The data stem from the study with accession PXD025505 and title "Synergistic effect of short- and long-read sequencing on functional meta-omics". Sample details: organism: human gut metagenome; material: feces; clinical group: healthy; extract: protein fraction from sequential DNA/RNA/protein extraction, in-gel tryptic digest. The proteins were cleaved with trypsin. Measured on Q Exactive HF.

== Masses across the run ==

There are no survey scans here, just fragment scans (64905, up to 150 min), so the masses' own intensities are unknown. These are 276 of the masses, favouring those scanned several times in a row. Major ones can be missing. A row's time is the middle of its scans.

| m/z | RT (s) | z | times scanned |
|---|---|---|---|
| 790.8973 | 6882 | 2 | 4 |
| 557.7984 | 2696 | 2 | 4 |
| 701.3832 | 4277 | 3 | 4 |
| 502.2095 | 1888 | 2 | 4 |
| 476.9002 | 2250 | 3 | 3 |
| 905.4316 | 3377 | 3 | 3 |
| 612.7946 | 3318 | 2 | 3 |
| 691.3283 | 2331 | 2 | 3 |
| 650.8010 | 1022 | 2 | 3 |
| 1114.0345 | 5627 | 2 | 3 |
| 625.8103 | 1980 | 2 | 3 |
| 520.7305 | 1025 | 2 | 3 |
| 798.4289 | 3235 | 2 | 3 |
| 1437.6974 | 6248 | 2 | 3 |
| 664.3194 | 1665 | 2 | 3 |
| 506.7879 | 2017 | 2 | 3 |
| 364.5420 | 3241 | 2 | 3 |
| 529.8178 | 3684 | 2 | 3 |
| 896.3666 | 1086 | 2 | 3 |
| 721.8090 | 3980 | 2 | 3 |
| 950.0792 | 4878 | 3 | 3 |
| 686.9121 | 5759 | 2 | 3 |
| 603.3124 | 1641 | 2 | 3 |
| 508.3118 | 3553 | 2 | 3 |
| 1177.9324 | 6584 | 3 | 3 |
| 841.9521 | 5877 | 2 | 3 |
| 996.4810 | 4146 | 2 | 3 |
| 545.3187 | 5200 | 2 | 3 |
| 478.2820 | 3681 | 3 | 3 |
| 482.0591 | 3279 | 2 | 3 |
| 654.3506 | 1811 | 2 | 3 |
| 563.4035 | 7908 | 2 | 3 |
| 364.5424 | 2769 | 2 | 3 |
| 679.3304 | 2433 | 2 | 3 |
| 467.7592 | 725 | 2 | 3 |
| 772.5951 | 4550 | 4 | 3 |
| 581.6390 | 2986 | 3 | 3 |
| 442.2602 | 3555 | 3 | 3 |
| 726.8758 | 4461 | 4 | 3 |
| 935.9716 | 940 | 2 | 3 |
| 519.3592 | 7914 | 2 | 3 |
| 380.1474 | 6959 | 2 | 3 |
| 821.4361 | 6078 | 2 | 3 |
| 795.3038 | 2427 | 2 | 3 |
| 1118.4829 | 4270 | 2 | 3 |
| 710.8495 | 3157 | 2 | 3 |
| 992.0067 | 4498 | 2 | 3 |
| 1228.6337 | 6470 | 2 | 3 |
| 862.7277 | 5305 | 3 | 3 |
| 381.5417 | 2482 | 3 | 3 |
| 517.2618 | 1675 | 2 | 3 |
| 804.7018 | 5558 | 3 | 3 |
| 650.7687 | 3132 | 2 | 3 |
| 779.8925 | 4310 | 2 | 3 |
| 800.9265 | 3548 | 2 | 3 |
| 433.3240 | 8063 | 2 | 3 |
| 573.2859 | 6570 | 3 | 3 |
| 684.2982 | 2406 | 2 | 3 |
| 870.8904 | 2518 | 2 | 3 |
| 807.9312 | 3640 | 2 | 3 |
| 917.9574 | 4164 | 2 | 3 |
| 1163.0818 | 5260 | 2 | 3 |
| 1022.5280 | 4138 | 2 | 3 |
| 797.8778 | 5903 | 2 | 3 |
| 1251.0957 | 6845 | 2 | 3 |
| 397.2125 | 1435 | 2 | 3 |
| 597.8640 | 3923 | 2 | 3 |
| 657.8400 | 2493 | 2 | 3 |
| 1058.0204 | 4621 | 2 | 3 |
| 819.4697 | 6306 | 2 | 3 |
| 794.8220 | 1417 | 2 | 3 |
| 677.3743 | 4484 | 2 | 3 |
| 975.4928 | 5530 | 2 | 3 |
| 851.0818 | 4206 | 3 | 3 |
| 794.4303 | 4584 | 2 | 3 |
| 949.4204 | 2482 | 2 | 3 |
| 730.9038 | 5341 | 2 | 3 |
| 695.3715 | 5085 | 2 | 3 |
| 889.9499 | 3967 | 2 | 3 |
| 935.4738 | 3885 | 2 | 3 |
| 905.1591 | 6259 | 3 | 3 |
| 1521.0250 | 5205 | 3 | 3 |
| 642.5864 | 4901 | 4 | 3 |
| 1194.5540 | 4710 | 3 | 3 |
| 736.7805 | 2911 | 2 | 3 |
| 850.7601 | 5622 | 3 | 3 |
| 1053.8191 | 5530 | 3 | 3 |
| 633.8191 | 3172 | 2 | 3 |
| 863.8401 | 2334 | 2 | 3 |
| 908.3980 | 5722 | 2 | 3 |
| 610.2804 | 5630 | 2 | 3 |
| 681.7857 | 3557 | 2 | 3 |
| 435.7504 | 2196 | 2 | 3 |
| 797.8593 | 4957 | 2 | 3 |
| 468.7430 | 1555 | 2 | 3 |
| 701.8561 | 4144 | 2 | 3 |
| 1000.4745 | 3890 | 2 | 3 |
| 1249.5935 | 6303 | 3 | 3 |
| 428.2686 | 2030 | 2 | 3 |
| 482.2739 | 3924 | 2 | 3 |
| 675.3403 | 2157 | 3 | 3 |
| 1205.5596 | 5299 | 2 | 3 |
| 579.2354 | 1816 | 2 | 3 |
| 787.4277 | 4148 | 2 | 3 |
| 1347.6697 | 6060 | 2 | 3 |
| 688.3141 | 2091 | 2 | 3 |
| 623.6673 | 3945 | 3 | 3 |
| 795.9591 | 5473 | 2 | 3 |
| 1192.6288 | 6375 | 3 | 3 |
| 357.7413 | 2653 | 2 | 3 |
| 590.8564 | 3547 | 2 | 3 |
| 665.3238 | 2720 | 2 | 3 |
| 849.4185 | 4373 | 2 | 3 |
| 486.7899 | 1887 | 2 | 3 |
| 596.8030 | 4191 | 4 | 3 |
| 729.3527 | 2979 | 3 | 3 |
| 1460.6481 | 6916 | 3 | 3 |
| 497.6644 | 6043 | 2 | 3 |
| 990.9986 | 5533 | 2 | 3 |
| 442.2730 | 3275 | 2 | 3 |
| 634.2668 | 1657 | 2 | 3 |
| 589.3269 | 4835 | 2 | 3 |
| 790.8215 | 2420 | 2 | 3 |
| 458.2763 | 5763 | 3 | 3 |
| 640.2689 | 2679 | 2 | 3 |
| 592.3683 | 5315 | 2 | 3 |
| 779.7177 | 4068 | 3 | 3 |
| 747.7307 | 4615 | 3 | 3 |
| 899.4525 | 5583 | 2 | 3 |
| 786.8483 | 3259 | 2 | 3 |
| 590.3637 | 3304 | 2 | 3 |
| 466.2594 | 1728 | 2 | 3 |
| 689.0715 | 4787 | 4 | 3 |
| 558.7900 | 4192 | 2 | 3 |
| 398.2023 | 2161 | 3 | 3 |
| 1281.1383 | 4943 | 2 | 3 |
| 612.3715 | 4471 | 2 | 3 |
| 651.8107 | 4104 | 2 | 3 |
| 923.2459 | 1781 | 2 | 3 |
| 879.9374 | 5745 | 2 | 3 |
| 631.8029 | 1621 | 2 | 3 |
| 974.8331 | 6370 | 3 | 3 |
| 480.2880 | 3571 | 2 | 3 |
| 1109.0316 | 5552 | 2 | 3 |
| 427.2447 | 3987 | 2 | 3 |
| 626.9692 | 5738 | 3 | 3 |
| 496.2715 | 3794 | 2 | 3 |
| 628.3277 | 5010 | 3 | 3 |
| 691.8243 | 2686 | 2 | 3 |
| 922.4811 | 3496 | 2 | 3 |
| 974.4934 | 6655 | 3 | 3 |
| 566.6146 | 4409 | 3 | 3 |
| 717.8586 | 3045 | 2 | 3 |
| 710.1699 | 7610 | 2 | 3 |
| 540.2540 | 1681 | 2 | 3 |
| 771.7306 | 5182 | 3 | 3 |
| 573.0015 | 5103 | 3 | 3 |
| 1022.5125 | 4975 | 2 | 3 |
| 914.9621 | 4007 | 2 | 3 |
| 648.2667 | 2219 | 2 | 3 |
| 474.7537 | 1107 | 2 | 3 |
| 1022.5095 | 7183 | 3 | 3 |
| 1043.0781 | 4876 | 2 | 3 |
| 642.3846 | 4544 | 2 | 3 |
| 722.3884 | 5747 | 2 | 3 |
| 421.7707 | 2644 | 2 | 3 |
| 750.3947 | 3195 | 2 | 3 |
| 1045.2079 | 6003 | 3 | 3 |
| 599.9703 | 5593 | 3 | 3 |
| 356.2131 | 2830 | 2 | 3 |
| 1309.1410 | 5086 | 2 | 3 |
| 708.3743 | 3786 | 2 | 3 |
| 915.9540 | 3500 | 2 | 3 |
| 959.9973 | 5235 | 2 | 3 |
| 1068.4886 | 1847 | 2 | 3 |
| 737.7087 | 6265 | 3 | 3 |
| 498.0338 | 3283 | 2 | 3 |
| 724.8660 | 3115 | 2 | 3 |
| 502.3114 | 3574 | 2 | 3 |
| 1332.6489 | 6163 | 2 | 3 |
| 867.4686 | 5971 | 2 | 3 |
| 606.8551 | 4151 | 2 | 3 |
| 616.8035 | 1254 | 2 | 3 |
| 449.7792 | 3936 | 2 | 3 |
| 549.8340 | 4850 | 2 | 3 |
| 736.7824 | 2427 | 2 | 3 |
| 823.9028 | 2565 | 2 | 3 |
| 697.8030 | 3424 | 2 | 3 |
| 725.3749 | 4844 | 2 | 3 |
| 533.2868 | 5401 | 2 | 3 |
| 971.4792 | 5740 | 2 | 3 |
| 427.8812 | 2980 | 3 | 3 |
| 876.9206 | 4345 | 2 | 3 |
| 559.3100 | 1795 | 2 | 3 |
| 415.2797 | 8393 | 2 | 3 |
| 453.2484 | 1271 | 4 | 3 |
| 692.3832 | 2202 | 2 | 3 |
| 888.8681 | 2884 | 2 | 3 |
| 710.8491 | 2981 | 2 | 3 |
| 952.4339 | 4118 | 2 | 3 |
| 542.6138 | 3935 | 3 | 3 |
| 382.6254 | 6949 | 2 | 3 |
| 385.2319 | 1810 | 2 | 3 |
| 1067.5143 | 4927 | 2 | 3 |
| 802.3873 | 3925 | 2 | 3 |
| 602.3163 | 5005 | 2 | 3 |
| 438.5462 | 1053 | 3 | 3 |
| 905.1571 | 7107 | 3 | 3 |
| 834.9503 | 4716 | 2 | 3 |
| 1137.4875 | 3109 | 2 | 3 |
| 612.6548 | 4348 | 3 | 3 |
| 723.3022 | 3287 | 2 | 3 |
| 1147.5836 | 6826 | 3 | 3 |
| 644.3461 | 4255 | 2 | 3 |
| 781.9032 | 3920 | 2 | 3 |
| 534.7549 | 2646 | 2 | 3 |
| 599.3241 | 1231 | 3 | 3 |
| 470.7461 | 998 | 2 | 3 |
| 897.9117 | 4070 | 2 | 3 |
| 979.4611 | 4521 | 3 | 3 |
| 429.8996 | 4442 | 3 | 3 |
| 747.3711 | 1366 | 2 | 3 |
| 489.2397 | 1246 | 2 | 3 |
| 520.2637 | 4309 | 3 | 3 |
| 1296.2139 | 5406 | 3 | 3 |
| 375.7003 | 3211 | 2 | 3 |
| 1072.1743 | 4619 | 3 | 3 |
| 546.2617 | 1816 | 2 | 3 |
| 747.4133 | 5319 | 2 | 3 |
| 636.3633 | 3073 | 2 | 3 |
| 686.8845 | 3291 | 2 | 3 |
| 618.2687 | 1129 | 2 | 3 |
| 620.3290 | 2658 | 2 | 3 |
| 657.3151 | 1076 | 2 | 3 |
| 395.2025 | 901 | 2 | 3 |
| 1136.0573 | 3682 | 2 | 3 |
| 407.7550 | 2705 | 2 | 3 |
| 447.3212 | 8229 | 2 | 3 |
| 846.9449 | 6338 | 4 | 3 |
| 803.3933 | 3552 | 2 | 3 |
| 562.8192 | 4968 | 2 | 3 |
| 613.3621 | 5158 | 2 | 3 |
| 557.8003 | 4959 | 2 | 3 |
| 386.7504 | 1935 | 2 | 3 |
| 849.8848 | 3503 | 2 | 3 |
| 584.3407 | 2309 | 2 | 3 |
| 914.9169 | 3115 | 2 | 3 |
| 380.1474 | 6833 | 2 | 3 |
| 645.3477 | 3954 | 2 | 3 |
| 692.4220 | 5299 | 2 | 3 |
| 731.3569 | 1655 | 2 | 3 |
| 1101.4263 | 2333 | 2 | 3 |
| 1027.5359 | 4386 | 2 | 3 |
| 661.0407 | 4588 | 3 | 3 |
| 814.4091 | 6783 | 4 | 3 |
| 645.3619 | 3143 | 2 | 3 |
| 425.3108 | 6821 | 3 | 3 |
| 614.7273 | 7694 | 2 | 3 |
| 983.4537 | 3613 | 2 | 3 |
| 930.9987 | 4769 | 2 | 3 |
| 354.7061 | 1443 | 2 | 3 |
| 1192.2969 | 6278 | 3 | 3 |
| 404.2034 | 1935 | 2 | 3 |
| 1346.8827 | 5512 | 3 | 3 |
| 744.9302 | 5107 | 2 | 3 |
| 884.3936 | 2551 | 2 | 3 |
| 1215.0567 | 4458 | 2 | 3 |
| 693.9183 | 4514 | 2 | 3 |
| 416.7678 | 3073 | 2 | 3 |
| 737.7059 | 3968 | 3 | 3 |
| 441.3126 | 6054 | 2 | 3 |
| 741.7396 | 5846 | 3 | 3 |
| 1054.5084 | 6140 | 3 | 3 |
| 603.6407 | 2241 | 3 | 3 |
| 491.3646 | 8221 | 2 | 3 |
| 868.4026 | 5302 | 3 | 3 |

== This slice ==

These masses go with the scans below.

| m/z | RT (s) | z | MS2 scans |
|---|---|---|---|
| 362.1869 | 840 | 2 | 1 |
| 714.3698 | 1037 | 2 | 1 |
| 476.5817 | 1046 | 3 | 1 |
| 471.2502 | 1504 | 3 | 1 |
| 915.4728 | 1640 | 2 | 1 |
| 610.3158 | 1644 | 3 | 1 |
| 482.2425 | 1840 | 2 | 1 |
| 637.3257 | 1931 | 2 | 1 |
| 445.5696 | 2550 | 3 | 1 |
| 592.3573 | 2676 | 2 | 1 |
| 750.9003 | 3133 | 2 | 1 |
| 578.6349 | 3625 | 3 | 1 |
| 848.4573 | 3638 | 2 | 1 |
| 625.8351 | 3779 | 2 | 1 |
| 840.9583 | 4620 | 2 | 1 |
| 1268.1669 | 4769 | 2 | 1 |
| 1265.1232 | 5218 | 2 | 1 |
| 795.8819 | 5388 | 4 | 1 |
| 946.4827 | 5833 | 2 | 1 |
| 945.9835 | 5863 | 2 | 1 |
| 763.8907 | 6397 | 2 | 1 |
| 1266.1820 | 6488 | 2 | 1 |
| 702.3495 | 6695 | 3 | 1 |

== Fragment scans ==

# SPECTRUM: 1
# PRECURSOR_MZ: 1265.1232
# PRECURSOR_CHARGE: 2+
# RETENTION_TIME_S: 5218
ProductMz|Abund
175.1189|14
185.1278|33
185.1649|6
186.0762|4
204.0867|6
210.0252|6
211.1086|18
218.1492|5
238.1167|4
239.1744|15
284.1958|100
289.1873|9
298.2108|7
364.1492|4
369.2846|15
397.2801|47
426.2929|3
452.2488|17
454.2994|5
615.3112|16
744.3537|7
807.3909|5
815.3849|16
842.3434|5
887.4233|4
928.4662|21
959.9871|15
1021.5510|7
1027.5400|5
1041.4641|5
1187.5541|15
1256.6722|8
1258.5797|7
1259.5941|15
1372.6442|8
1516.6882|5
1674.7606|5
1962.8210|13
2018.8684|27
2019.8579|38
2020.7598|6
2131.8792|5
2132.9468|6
Explained peaks: y2 218.15, y3 289.19, y4 452.25, y5 615.31, y6 744.35, y7 815.38, y8 928.47, y9 1027.54, y12 1372.64, y15 1674.76, y19 2018.87, b2 185.13, b3 284.20, b4 397.28, a4 369.28, internal AEY 364.15, y19 13C 2019.86
Shortlist:
1) ALVIIGGDDSNTNAC[+57.0215]VLAEYYAAK with an M+1 precursor, probability 90%
2) ALVIIGGDDSN[+0.9840]TNAC[+57.0215]VLAEYYAAK, probability 10%
Deamidation and a 13C precursor both add about 1 Da.

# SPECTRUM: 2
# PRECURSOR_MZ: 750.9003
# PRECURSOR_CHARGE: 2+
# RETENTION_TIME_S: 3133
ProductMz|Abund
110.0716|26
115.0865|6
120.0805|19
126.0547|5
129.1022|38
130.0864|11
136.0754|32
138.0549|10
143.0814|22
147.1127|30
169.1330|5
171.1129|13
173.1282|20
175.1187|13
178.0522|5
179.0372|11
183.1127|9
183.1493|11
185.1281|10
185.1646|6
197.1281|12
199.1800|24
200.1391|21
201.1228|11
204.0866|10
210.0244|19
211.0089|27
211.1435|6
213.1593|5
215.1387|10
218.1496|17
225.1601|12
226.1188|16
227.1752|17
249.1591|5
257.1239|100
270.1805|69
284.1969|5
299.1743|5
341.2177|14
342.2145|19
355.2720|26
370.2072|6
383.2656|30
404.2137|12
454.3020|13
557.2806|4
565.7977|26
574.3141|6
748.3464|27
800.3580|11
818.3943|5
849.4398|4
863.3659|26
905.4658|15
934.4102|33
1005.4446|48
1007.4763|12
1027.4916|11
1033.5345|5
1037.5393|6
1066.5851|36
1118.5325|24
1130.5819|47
Explained peaks: y1 147.11, y2 218.15, y4 404.21, y8 748.35, y9 863.37, y10 934.41, y11 1005.44, y12 1118.53, b2 171.11, b3 270.18, b4 383.27, y1-18 129.10, y1-17 130.09, y2-18 200.14, y2-17 201.12, a4 355.27
Shortlist:
1) IGVIIAAN[+0.9840]GATDDAAK, probability 99%

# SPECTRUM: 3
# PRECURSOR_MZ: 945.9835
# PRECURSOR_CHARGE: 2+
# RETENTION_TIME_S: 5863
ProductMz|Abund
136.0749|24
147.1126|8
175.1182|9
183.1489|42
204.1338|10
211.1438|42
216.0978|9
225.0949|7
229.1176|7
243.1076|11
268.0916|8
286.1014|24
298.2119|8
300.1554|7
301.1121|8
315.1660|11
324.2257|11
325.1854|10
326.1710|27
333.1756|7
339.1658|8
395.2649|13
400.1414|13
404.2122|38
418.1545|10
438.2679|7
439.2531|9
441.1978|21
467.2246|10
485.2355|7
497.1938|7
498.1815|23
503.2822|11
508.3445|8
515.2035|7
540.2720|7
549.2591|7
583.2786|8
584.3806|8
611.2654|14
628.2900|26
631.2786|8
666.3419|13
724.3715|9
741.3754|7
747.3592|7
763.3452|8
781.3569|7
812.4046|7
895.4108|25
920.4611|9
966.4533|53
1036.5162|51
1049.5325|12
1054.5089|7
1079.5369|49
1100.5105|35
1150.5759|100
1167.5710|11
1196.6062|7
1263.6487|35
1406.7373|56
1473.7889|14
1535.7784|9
Explained peaks: y1 147.11, y2 204.13, y3 333.18, y4 404.21, y5 503.28, y6 666.34, y8 895.41, y9 966.45, y10 1079.54, y10^2 540.27, y11 1150.58, y12 1263.65, y14 1473.79, b4 418.15, b5 515.20, b6 628.29, b7 741.38, b8 812.40, y3-18 315.17, b3-18 286.10, b4-18 400.14, b5-18 497.19, b5-17 498.18, b6-17 611.27, internal PL-28 183.15, internal PL 211.14, internal TN 216.10, internal LIA 298.21, internal VAE 300.16, internal AND 301.11, internal PLI 324.23, internal NPL 325.19, internal PLIA 395.26, internal NPLI 438.27, internal PLIAI 508.34, imm(Y) 136.07
Shortlist:
1) DSTNPLIAIANDYVAEGK, probability 90%
Probably mixed in: QNLEPLFEQYINNLR/2 at m/z 945.99, with y1 175.12, b2 243.11, b4 485.24, y8 1049.53, y9 1196.61, y11 1406.74, y12 1535.78

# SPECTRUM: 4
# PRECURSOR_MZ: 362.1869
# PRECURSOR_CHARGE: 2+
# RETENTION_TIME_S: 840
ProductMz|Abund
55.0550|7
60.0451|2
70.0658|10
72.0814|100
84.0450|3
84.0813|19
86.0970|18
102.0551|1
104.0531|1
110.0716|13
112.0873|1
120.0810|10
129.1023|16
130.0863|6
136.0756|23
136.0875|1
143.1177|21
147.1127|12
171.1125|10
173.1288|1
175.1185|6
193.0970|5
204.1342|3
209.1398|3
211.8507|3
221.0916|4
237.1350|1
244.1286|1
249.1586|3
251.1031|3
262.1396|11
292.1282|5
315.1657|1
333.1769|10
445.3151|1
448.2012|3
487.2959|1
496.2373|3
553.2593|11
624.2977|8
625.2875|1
Explained peaks: y1 147.11, y2 262.14, y3 333.18, y4 496.24, y5 553.26, y6 624.30, b2 171.11, y1-18 129.10, y1-17 130.09, y2-18 244.13, y3-18 315.17, a2 143.12, internal GY-28 193.10, internal GY 221.09, internal AGY 292.13, imm(V) 72.08, imm(K-17) 84.08, imm(Y) 136.08
Shortlist:
1) VAGYADK, probability 99%

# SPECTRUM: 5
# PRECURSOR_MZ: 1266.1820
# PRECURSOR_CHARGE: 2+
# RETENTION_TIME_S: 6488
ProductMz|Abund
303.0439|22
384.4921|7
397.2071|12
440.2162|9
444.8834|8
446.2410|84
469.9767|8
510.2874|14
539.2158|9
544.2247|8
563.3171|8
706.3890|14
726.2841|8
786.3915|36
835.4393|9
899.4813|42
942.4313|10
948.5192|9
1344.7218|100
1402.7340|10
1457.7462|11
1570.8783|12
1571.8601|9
Explained peaks: y4 446.24, y6 706.39, y7 835.44, y8 948.52, y12 1344.72, y14 1570.88, b6-17 539.22, b10-18 942.43, internal IPEG 397.21, internal PEGLI 510.29
Shortlist:
1) AAQGNNFGTVLIPEGLIEFIPAMK with an M+1 precursor, probability 90%

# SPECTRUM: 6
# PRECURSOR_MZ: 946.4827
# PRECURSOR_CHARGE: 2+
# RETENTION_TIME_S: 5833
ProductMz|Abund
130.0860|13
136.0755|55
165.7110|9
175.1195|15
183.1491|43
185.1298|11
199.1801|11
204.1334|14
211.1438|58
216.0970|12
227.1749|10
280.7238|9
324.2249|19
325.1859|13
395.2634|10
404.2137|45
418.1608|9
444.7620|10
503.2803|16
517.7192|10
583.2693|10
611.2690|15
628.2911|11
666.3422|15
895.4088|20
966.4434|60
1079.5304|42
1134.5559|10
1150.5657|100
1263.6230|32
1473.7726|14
Explained peaks: y2 204.13, y4 404.21, y5 503.28, y6 666.34, y8 895.41, y9 966.44, y10 1079.53, y11 1150.57, y14 1473.77, b6 628.29, y1-17 130.09, b6-17 611.27, internal PL-28 183.15, internal LI-28 199.18, internal PL 211.14, internal TN 216.10, internal LI 227.17, internal PLI 324.22, internal NPL 325.19, internal PLIA 395.26, imm(Y) 136.08
Shortlist:
1) DSTNPLIAIANDYVAEGK with an M+1 precursor, probability 99%

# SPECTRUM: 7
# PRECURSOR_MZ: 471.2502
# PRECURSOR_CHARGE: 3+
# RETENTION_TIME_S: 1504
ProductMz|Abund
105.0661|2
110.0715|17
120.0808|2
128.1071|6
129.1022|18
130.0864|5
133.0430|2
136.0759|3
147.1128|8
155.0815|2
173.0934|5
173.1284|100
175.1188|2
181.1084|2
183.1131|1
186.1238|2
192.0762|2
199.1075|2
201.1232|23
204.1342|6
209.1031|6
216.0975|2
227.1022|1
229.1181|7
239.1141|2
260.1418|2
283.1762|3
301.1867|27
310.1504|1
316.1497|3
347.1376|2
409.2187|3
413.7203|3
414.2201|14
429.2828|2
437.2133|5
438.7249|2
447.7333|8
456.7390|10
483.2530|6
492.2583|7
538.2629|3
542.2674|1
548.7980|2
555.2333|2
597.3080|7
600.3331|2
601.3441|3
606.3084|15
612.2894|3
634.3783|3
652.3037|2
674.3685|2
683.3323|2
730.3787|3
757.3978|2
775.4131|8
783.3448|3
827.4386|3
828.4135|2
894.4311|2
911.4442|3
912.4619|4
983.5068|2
Explained peaks: y1 147.11, y2 204.13, y3 301.19, y4 429.28, y6 674.37, y7 775.41, y8^2 456.74, y9 983.51, y9^2 492.26, y10^2 548.80, y11^2 606.31, b2 201.12, b3 316.15, y1-18 129.10, y1-17 130.09, y2-18 186.12, y3-18 283.18, y7-18 757.40, y8-18^2 447.73, y9-18^2 483.25, y11-18^2 597.31, b2-18 183.11, a2 173.13, internal PG 155.08, internal AH-28 181.11, internal AH 209.10, internal TN 216.10, internal ID 229.12, internal HT 239.11, internal MK 260.14, internal AHT 310.15, internal TNM 347.14, internal DIAH 437.21, imm(H) 110.07
Shortlist:
1) SIDIAHTNMKPGK, probability 99%

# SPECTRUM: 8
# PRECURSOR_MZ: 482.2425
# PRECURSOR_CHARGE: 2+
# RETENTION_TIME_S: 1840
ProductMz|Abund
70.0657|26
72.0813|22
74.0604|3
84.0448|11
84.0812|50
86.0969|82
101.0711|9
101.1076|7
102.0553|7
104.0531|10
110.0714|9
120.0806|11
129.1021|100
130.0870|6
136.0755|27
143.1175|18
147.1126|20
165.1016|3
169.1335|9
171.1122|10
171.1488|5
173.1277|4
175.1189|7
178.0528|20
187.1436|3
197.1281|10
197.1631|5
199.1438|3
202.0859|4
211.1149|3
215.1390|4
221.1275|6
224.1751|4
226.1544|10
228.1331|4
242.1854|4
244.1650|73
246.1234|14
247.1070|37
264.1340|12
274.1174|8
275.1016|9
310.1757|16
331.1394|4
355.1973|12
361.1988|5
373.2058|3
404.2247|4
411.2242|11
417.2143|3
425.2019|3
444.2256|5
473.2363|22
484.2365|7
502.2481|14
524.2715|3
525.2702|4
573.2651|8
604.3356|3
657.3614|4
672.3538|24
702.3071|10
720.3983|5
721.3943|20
Explained peaks: y1 147.11, y2 244.17, y3 373.21, y4 502.25, y6 672.35, y1-18 129.10, y1-17 130.09, y2-18 226.15, y3-18 355.20, y4-18 484.24, b2-18 274.12, b2-17 275.10, b3-18 331.14, b4-18 444.23, b5-18 573.27, b6-18 702.31, a1 101.07, a2 264.13, prec-18^2 473.24, internal GL-28 143.12, internal GL 171.11, imm(P) 70.07, imm(E-18) 84.04, imm(K-17) 84.08, imm(L/I) 86.10, imm(K) 101.11, imm(E) 102.06, imm(Y) 136.08
Shortlist:
1) QYGLEEPK, probability 99%

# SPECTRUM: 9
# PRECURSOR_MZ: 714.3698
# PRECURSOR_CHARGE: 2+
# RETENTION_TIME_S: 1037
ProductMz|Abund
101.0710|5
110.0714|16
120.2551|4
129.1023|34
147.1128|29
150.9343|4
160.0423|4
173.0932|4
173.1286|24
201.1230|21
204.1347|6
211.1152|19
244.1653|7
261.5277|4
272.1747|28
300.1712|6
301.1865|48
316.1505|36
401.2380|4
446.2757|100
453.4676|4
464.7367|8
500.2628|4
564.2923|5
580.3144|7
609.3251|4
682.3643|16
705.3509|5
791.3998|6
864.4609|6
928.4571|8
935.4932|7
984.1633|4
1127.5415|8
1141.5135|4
Compared with scan 7, the neutral mass is about 16.00 Da heavier. The peaks in common include that scan's b2, b3, y1, y2 and y3. Moved by the same mass, divided by the ion's charge: scan 7's y7 to 791.40, y8^2 to 464.74.
Explained peaks: y1 147.11, y2 204.13, y3 301.19, y7 791.40, y8 928.46, y8^2 464.74, b2 201.12, b3 316.15, b5 500.26, b10 1127.54, y1-18 129.10, y8-64 864.46, a2 173.13, prec-64^2 682.36, prec-18^2 705.35, imm(H) 110.07
Shortlist:
1) SIDIAHTNM[+15.9949]KPGK, probability 99%

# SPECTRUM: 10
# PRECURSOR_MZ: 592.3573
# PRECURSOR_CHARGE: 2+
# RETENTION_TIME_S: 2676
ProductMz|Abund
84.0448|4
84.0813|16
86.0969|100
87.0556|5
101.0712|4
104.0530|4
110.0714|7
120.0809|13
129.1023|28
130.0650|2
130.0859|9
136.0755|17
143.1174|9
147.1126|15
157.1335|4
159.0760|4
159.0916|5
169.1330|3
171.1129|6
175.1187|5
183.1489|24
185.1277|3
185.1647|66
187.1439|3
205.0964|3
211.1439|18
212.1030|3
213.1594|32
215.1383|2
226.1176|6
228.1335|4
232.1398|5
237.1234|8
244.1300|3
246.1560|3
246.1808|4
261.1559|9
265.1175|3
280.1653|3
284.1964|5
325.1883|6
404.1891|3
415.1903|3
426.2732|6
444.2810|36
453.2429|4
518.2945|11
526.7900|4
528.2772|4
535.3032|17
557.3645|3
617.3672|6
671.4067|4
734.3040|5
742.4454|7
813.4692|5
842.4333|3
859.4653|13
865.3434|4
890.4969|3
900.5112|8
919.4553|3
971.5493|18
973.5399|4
Explained peaks: y1 147.11, y2 246.18, y4 444.28, y5 557.36, y6 671.41, y7 742.45, y9 900.51, y10 971.55, b2 213.16, b3 284.20, y1-18 129.10, y1-17 130.09, y4-18 426.27, a2 185.16, internal IA-28 157.13, internal AS 159.08, internal IP-28 183.15, internal IA 185.13, internal IP 211.14, internal NI 228.13, internal NIP 325.19, imm(K-17) 84.08, imm(L/I) 86.10, imm(N) 87.06
Shortlist:
1) VIASAANIPTVK, probability 99%

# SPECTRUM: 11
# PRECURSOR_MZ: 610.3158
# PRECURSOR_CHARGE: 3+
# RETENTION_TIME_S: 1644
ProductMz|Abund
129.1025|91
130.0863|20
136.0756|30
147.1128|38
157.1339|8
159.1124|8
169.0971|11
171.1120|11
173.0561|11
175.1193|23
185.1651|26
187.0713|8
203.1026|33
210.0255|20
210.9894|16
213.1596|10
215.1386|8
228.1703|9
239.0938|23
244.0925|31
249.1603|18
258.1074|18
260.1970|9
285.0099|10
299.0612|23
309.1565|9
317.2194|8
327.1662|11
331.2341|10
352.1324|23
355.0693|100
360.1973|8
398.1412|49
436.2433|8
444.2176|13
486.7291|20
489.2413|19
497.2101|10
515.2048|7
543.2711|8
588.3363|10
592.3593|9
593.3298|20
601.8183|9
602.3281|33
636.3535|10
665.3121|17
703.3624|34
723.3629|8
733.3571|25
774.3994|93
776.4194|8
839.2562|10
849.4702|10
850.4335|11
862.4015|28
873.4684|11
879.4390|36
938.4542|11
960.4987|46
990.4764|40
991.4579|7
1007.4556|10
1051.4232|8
Explained peaks: y1 147.11, y2 260.20, y3 331.23, y5 588.34, y6 703.36, y7 774.40, y8 873.47, y9 960.50, b2 228.17, y1-18 129.10, y1-17 130.09, b7-18 723.36, b9-18 938.45, internal PTQ-18 309.16, internal PTQ 327.17
Shortlist:
1) VKEGEPTQSVADQEAIK, probability 99%

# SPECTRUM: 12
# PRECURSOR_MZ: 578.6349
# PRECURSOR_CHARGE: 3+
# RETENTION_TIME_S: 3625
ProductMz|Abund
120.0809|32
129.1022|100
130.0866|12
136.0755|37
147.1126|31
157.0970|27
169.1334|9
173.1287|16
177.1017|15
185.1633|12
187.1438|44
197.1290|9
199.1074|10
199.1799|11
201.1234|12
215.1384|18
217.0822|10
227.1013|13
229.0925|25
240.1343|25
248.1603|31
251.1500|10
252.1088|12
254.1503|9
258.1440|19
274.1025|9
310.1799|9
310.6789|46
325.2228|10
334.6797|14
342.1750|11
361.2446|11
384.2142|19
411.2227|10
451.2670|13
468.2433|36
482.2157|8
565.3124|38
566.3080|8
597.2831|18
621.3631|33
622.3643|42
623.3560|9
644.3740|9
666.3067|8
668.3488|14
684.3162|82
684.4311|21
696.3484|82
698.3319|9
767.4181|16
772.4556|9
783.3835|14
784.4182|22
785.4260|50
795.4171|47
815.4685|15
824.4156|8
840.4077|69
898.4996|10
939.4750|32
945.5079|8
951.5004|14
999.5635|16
Explained peaks: y1 147.11, y2 248.16, y3 411.22, y4 468.24, y5 597.28, y6 684.32, y7 783.38, y8 840.41, y9 939.48, b2 201.12, b4 451.27, b5 565.31, b6 696.35, b7 795.42, b9 951.50, y1-18 129.10, y1-17 130.09, y6-18 666.31, a2 173.13, a6 668.35, a7 767.42, internal VG 157.10, internal SE 217.08, internal IH 251.15, internal HN 252.11, internal SEG 274.10, internal HNMV 482.22, imm(Y) 136.08
Shortlist:
1) SLIHNMVVGVSEGYTK, probability 99%

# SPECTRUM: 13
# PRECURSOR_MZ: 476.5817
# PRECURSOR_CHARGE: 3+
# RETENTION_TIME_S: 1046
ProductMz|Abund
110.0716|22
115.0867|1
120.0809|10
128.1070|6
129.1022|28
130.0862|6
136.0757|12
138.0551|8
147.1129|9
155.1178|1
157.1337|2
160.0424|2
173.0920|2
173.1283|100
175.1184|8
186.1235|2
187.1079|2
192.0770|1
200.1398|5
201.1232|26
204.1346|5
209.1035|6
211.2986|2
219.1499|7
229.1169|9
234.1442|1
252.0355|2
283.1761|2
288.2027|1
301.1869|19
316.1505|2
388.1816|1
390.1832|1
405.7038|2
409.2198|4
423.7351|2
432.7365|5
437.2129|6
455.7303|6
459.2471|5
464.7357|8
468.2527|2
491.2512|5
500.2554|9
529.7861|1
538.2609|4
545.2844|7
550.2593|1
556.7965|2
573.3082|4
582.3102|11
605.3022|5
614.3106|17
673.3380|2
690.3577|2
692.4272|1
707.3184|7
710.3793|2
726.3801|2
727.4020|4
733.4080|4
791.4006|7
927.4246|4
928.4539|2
Same neutral mass as scan 9, at another charge and at about the same time. The peaks in common include that scan's b2, b3, y1, y2, y3, y7 and y8^2.
Explained peaks: y1 147.11, y2 204.13, y3 301.19, y6 690.36, y7 791.40, y8^2 464.74, y9^2 500.26, y10^2 556.80, y11^2 614.31, b2 201.12, b3 316.15, y1-18 129.10, y1-17 130.09, y2-18 186.12, y2-17 187.11, y3-18 283.18, y6-17 673.34, y8-64^2 432.74, y8-18^2 455.73, y9-64^2 468.25, y9-18^2 491.25, y11-64^2 582.31, y11-18^2 605.30, a2 173.13, internal AH 209.10, internal ID 229.12, internal NM[+15.9949]K 390.18, internal DIAH 437.21, imm(H) 110.07
Shortlist:
1) SIDIAHTNM[+15.9949]KPGK, probability 99%

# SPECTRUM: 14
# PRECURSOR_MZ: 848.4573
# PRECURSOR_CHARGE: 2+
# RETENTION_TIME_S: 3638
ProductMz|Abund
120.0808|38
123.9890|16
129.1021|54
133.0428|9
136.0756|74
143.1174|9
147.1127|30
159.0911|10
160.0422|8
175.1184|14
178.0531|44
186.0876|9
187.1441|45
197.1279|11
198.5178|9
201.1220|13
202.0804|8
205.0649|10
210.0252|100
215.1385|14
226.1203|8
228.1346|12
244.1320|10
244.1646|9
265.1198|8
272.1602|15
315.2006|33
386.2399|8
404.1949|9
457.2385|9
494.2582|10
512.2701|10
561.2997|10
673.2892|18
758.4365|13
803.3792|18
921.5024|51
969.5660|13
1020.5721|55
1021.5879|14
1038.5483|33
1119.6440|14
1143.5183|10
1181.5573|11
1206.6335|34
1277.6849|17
Explained peaks: y1 147.11, y3 315.20, y4 386.24, y8 758.44, y9 921.50, y10 1020.57, y11 1119.64, b2 215.14, b3 272.16, y1-18 129.10, y2-17 201.12, b2-18 197.13, a2 187.14, a3 244.16, internal GM[+15.9949] 205.06, internal YT 265.12, imm(Y) 136.08
Shortlist:
1) TLGM[+15.9949]ASVVYTLGTAPAK, probability 99%

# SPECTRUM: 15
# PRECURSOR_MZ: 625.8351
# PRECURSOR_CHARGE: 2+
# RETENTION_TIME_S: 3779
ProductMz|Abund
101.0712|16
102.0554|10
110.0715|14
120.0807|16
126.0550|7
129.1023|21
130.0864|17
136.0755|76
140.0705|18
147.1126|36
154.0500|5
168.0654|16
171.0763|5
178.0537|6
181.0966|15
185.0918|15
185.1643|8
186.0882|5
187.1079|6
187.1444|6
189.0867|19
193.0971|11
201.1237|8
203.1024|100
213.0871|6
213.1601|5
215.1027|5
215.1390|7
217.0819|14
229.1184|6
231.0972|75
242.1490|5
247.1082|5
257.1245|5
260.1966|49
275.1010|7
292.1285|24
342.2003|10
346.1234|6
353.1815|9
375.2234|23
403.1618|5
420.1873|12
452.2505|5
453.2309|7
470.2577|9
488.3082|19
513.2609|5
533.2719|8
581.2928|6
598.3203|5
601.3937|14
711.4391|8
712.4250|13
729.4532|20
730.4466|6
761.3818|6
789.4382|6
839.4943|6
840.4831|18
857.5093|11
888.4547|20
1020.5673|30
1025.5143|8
Explained peaks: none
Shortlist: unknown

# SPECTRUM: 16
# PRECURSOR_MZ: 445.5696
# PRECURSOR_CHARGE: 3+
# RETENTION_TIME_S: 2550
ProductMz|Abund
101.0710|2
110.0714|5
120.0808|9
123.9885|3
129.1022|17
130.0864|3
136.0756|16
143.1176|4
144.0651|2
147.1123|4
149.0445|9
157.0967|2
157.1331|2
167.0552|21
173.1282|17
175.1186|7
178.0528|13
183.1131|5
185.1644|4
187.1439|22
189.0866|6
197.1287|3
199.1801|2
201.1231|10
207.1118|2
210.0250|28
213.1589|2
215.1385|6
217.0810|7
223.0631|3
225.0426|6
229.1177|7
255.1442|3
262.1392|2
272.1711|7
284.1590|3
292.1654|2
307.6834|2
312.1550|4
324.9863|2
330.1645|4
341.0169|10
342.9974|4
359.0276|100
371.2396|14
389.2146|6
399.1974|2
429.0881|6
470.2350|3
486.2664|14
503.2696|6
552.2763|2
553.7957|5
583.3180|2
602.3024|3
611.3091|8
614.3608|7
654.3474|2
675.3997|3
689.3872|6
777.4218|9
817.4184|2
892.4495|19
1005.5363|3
Explained peaks: y1 175.12, y2 272.17, y3 371.24, y4 486.27, y5 614.36, y5^2 307.68, y6 777.42, y6^2 389.21, y7 892.45, y8 1005.54, y8^2 503.27, y9^2 553.80, y10^2 611.31, b2 229.12, b3 330.16, y2-17 255.14, y10-18^2 602.30, b3-18 312.16, a2 201.12, imm(Y) 136.08
Shortlist:
1) IDTIDYKDVPR, probability 99%

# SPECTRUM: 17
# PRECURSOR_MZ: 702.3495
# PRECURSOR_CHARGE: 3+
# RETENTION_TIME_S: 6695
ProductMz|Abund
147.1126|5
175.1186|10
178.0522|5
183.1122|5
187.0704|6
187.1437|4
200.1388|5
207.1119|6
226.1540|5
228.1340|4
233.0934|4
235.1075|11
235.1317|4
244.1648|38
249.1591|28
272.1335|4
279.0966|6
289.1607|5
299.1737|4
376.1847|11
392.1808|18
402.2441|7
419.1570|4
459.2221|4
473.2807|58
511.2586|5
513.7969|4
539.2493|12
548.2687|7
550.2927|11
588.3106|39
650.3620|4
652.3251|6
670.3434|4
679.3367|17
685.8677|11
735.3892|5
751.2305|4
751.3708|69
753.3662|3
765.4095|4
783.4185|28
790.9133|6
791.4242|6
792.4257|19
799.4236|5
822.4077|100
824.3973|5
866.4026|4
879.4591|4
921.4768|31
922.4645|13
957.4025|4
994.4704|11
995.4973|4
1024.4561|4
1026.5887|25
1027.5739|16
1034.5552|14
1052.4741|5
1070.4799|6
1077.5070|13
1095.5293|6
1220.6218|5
Explained peaks: y1 175.12, y2 289.16, y3 402.24, y4 473.28, y5 588.31, y6 751.37, y6^2 376.18, y7 822.41, y8 921.48, y9 1034.56, y11 1220.62, b3 392.18, b4 539.25, b5 652.33, b9 1070.48, y2-17 272.13, b7-18 866.40, b9-18 1052.47, a2 249.16, internal GE 187.07, internal LN-28 200.14, internal AY-28 207.11, internal LN 228.13, internal TM 233.09, internal AY 235.11, internal YD 279.10, internal TMGE 419.16
Shortlist:
1) LYDFITMGELVAYDALNR with an M+1 precursor, probability 99%

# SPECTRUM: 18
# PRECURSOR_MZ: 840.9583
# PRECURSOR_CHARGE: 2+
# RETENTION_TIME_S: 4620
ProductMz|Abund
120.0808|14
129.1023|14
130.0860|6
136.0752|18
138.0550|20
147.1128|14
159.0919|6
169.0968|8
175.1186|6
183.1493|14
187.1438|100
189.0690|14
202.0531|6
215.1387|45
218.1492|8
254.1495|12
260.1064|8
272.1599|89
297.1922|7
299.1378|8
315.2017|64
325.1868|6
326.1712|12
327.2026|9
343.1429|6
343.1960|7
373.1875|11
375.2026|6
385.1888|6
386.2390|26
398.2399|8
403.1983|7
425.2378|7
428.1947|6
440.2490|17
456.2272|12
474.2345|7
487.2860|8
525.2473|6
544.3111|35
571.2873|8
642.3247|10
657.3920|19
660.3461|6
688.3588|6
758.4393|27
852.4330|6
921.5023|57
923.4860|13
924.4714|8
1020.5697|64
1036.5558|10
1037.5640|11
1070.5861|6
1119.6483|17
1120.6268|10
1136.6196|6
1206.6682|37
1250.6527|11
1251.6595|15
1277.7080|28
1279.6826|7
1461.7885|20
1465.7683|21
Explained peaks: y1 147.11, y2 218.15, y3 315.20, y4 386.24, y5 487.29, y6 544.31, y7 657.39, y8 758.44, y9 921.50, y10 1020.57, y11 1119.65, y12 1206.67, y13 1277.71, y15 1465.77, b2 215.14, b3 272.16, b4 403.20, b5 474.23, y1-18 129.10, y1-17 130.09, y3-18 297.19, b3-18 254.15, b4-18 385.19, b5-18 456.23, b7-18 642.32, a2 187.14, a4 375.20, internal AP 169.10, internal GM 189.07, internal GMA 260.11, internal LGTA 343.20, internal LGMA 373.19, imm(Y) 136.08
Shortlist:
1) TLGMASVVYTLGTAPAK with an M+1 precursor, probability 99%

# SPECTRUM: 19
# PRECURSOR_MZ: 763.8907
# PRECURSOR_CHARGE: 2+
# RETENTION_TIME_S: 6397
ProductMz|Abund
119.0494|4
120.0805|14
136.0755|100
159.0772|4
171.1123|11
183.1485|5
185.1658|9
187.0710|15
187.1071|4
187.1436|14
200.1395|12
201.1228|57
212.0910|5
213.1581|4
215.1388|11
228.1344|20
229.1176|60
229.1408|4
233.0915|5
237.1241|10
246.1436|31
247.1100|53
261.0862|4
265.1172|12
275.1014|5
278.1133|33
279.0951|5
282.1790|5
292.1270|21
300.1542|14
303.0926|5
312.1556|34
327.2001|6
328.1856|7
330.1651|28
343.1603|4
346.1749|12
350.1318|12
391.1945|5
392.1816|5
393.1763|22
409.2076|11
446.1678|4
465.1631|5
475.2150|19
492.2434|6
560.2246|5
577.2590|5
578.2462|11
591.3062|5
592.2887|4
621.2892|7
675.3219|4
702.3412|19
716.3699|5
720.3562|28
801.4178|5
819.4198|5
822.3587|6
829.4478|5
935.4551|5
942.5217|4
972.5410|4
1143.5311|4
Explained peaks: y2 246.14, y3 409.21, b2 229.12, b3 330.17, b5 621.29, b6 720.36, b7 819.42, y2-18 228.13, y3-18 391.19, y3-17 392.18, y5-18 577.26, y5-17 578.25, b3-18 312.16, b4-18 475.22, b6-18 702.34, b7-18 801.42, a2 201.12, internal GE-28 159.08, internal LG 171.11, internal VL-28 185.17, internal GE 187.07, internal LT-28 187.14, internal VL 213.16, internal LT 215.14, internal TY-28 237.12, internal TY 265.12, internal YN 278.11, internal YQ 292.13, internal LGE 300.15, internal QVV 327.20, internal GEY 350.13, internal TYQ 393.18, internal TYQV 492.24, imm(Y) 136.08
Shortlist:
1) DLTYQVVLGEYNL, probability 99%

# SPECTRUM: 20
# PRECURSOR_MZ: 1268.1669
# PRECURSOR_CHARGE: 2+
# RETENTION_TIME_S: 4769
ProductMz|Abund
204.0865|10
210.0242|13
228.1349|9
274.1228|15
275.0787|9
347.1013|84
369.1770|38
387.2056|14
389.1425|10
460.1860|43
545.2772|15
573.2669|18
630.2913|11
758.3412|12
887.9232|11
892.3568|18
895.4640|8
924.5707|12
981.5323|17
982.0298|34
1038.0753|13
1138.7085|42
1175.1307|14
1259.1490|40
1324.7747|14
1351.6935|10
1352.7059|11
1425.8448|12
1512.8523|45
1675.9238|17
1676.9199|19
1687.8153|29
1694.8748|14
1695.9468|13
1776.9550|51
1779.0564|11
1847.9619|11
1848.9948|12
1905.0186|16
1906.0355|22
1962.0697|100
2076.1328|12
Explained peaks: y10 1138.71, y12 1324.77, y13 1425.84, y14 1512.85, y15 1675.92, y16 1776.96, y18 1905.02, y19 1962.07, y19^2 981.53, y20^2 1038.08, b3 347.10, b4 460.19, b5 573.27, b6 630.29, b8 758.34, prec-17^2 1259.15, internal LGG 228.13, internal C[+57.0215]L 274.12, internal C[+57.0215]LL 387.21, y19^2 13C 982.03, y15 13C 1676.92, y18 13C 1906.04
Shortlist:
1) ADC[+57.0215]LLGGATYSTADTIRPALQLVK with an M+1 precursor, probability 90%

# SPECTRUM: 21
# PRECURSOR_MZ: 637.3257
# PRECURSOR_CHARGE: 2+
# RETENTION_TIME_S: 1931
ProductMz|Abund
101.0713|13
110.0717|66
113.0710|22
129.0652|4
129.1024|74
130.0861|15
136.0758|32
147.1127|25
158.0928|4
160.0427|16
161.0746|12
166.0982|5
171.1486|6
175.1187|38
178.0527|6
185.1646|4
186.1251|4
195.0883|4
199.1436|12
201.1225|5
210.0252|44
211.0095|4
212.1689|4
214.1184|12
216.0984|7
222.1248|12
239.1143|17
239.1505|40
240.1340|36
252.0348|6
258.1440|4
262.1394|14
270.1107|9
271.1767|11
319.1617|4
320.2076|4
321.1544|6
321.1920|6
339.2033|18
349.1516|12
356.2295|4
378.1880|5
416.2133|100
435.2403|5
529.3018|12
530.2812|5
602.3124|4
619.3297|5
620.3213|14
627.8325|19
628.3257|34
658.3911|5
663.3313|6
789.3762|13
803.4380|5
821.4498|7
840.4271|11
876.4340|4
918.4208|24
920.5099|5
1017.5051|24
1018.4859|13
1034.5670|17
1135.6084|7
Explained peaks: y1 147.11, y2 262.14, y3 319.16, y4 416.21, y5 529.30, y7 789.38, y8 918.42, y9 1017.51, b3 356.23, y1-18 129.10, y1-17 130.09, b2-18 239.15, b2-17 240.13, b3-17 339.20, b7-18 840.43, a1 101.07, prec-18^2 628.33, internal PGD 270.11
Shortlist:
1) QKVEMELPGDK, probability 99%

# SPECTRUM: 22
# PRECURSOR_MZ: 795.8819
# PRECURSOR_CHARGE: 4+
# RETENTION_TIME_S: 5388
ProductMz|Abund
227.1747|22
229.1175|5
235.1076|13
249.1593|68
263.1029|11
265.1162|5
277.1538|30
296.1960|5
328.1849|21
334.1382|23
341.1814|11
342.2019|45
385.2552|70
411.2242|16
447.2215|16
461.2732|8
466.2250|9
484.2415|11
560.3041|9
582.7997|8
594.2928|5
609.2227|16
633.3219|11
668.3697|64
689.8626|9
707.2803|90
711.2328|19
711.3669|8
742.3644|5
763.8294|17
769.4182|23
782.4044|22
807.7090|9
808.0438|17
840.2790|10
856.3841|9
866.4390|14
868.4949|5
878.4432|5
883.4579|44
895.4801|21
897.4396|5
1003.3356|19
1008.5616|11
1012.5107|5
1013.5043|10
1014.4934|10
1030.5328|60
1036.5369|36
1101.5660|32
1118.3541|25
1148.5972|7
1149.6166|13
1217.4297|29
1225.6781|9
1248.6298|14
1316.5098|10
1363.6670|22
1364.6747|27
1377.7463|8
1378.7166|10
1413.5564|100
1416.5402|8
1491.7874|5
Explained peaks: none
Shortlist: no peptide assigned
Seems to contain ions of: LLDFAFNTPADPLR/2 at m/z 795.42, with b2 227.17, b3 342.20, y3 385.26, b5 560.30, y6 668.37, y7 769.42, y8 883.46, y9 1030.53, y10 1101.57, y11 1248.63, y12 1363.67

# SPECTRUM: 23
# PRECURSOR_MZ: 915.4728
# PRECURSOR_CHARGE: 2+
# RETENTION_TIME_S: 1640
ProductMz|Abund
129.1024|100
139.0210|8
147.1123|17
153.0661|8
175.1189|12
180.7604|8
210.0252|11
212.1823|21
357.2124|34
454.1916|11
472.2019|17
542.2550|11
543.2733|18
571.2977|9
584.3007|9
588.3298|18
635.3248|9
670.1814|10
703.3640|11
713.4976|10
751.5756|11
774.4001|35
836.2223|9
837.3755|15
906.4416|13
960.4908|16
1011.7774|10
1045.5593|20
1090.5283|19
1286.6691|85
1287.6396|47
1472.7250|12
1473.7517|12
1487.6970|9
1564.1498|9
Explained peaks: y1 147.11, y5 588.33, y6 703.36, y7 774.40, y9 960.49, y12 1286.67, y14 1472.73, b3 357.21, b5 543.27, y1-18 129.10, y5-17 571.30, y12-17^2 635.32, prec-17^2 906.44, internal PTQSVA 584.30
Shortlist:
1) VKEGEPTQSVADQEAIK with an M+1 precursor, probability 90%

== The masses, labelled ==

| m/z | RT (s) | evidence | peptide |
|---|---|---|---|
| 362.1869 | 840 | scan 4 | VAGYADK |
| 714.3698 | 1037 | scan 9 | SIDIAHTNM[+15.9949]KPGK |
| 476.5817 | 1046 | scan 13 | SIDIAHTNM[+15.9949]KPGK |
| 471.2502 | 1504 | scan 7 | SIDIAHTNMKPGK |
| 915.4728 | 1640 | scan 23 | VKEGEPTQSVADQEAIK with an M+1 precursor |
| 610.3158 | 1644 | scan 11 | VKEGEPTQSVADQEAIK |
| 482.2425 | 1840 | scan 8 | QYGLEEPK |
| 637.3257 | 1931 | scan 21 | QKVEMELPGDK |
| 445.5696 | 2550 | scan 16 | IDTIDYKDVPR |
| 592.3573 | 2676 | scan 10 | VIASAANIPTVK |
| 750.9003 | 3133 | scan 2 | IGVIIAAN[+0.9840]GATDDAAK |
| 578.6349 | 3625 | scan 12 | SLIHNMVVGVSEGYTK |
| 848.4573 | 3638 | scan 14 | TLGM[+15.9949]ASVVYTLGTAPAK |
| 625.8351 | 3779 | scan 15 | unknown |
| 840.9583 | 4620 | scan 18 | TLGMASVVYTLGTAPAK with an M+1 precursor |
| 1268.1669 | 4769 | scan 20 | ADC[+57.0215]LLGGATYSTADTIRPALQLVK with an M+1 precursor |
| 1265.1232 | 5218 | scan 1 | ALVIIGGDDSNTNAC[+57.0215]VLAEYYAAK with an M+1 precursor |
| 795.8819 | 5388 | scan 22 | unknown |
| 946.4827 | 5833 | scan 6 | DSTNPLIAIANDYVAEGK with an M+1 precursor |
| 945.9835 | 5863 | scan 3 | DSTNPLIAIANDYVAEGK |
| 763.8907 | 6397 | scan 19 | DLTYQVVLGEYNL |
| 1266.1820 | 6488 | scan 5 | AAQGNNFGTVLIPEGLIEFIPAMK with an M+1 precursor |
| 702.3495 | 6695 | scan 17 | LYDFITMGELVAYDALNR with an M+1 precursor |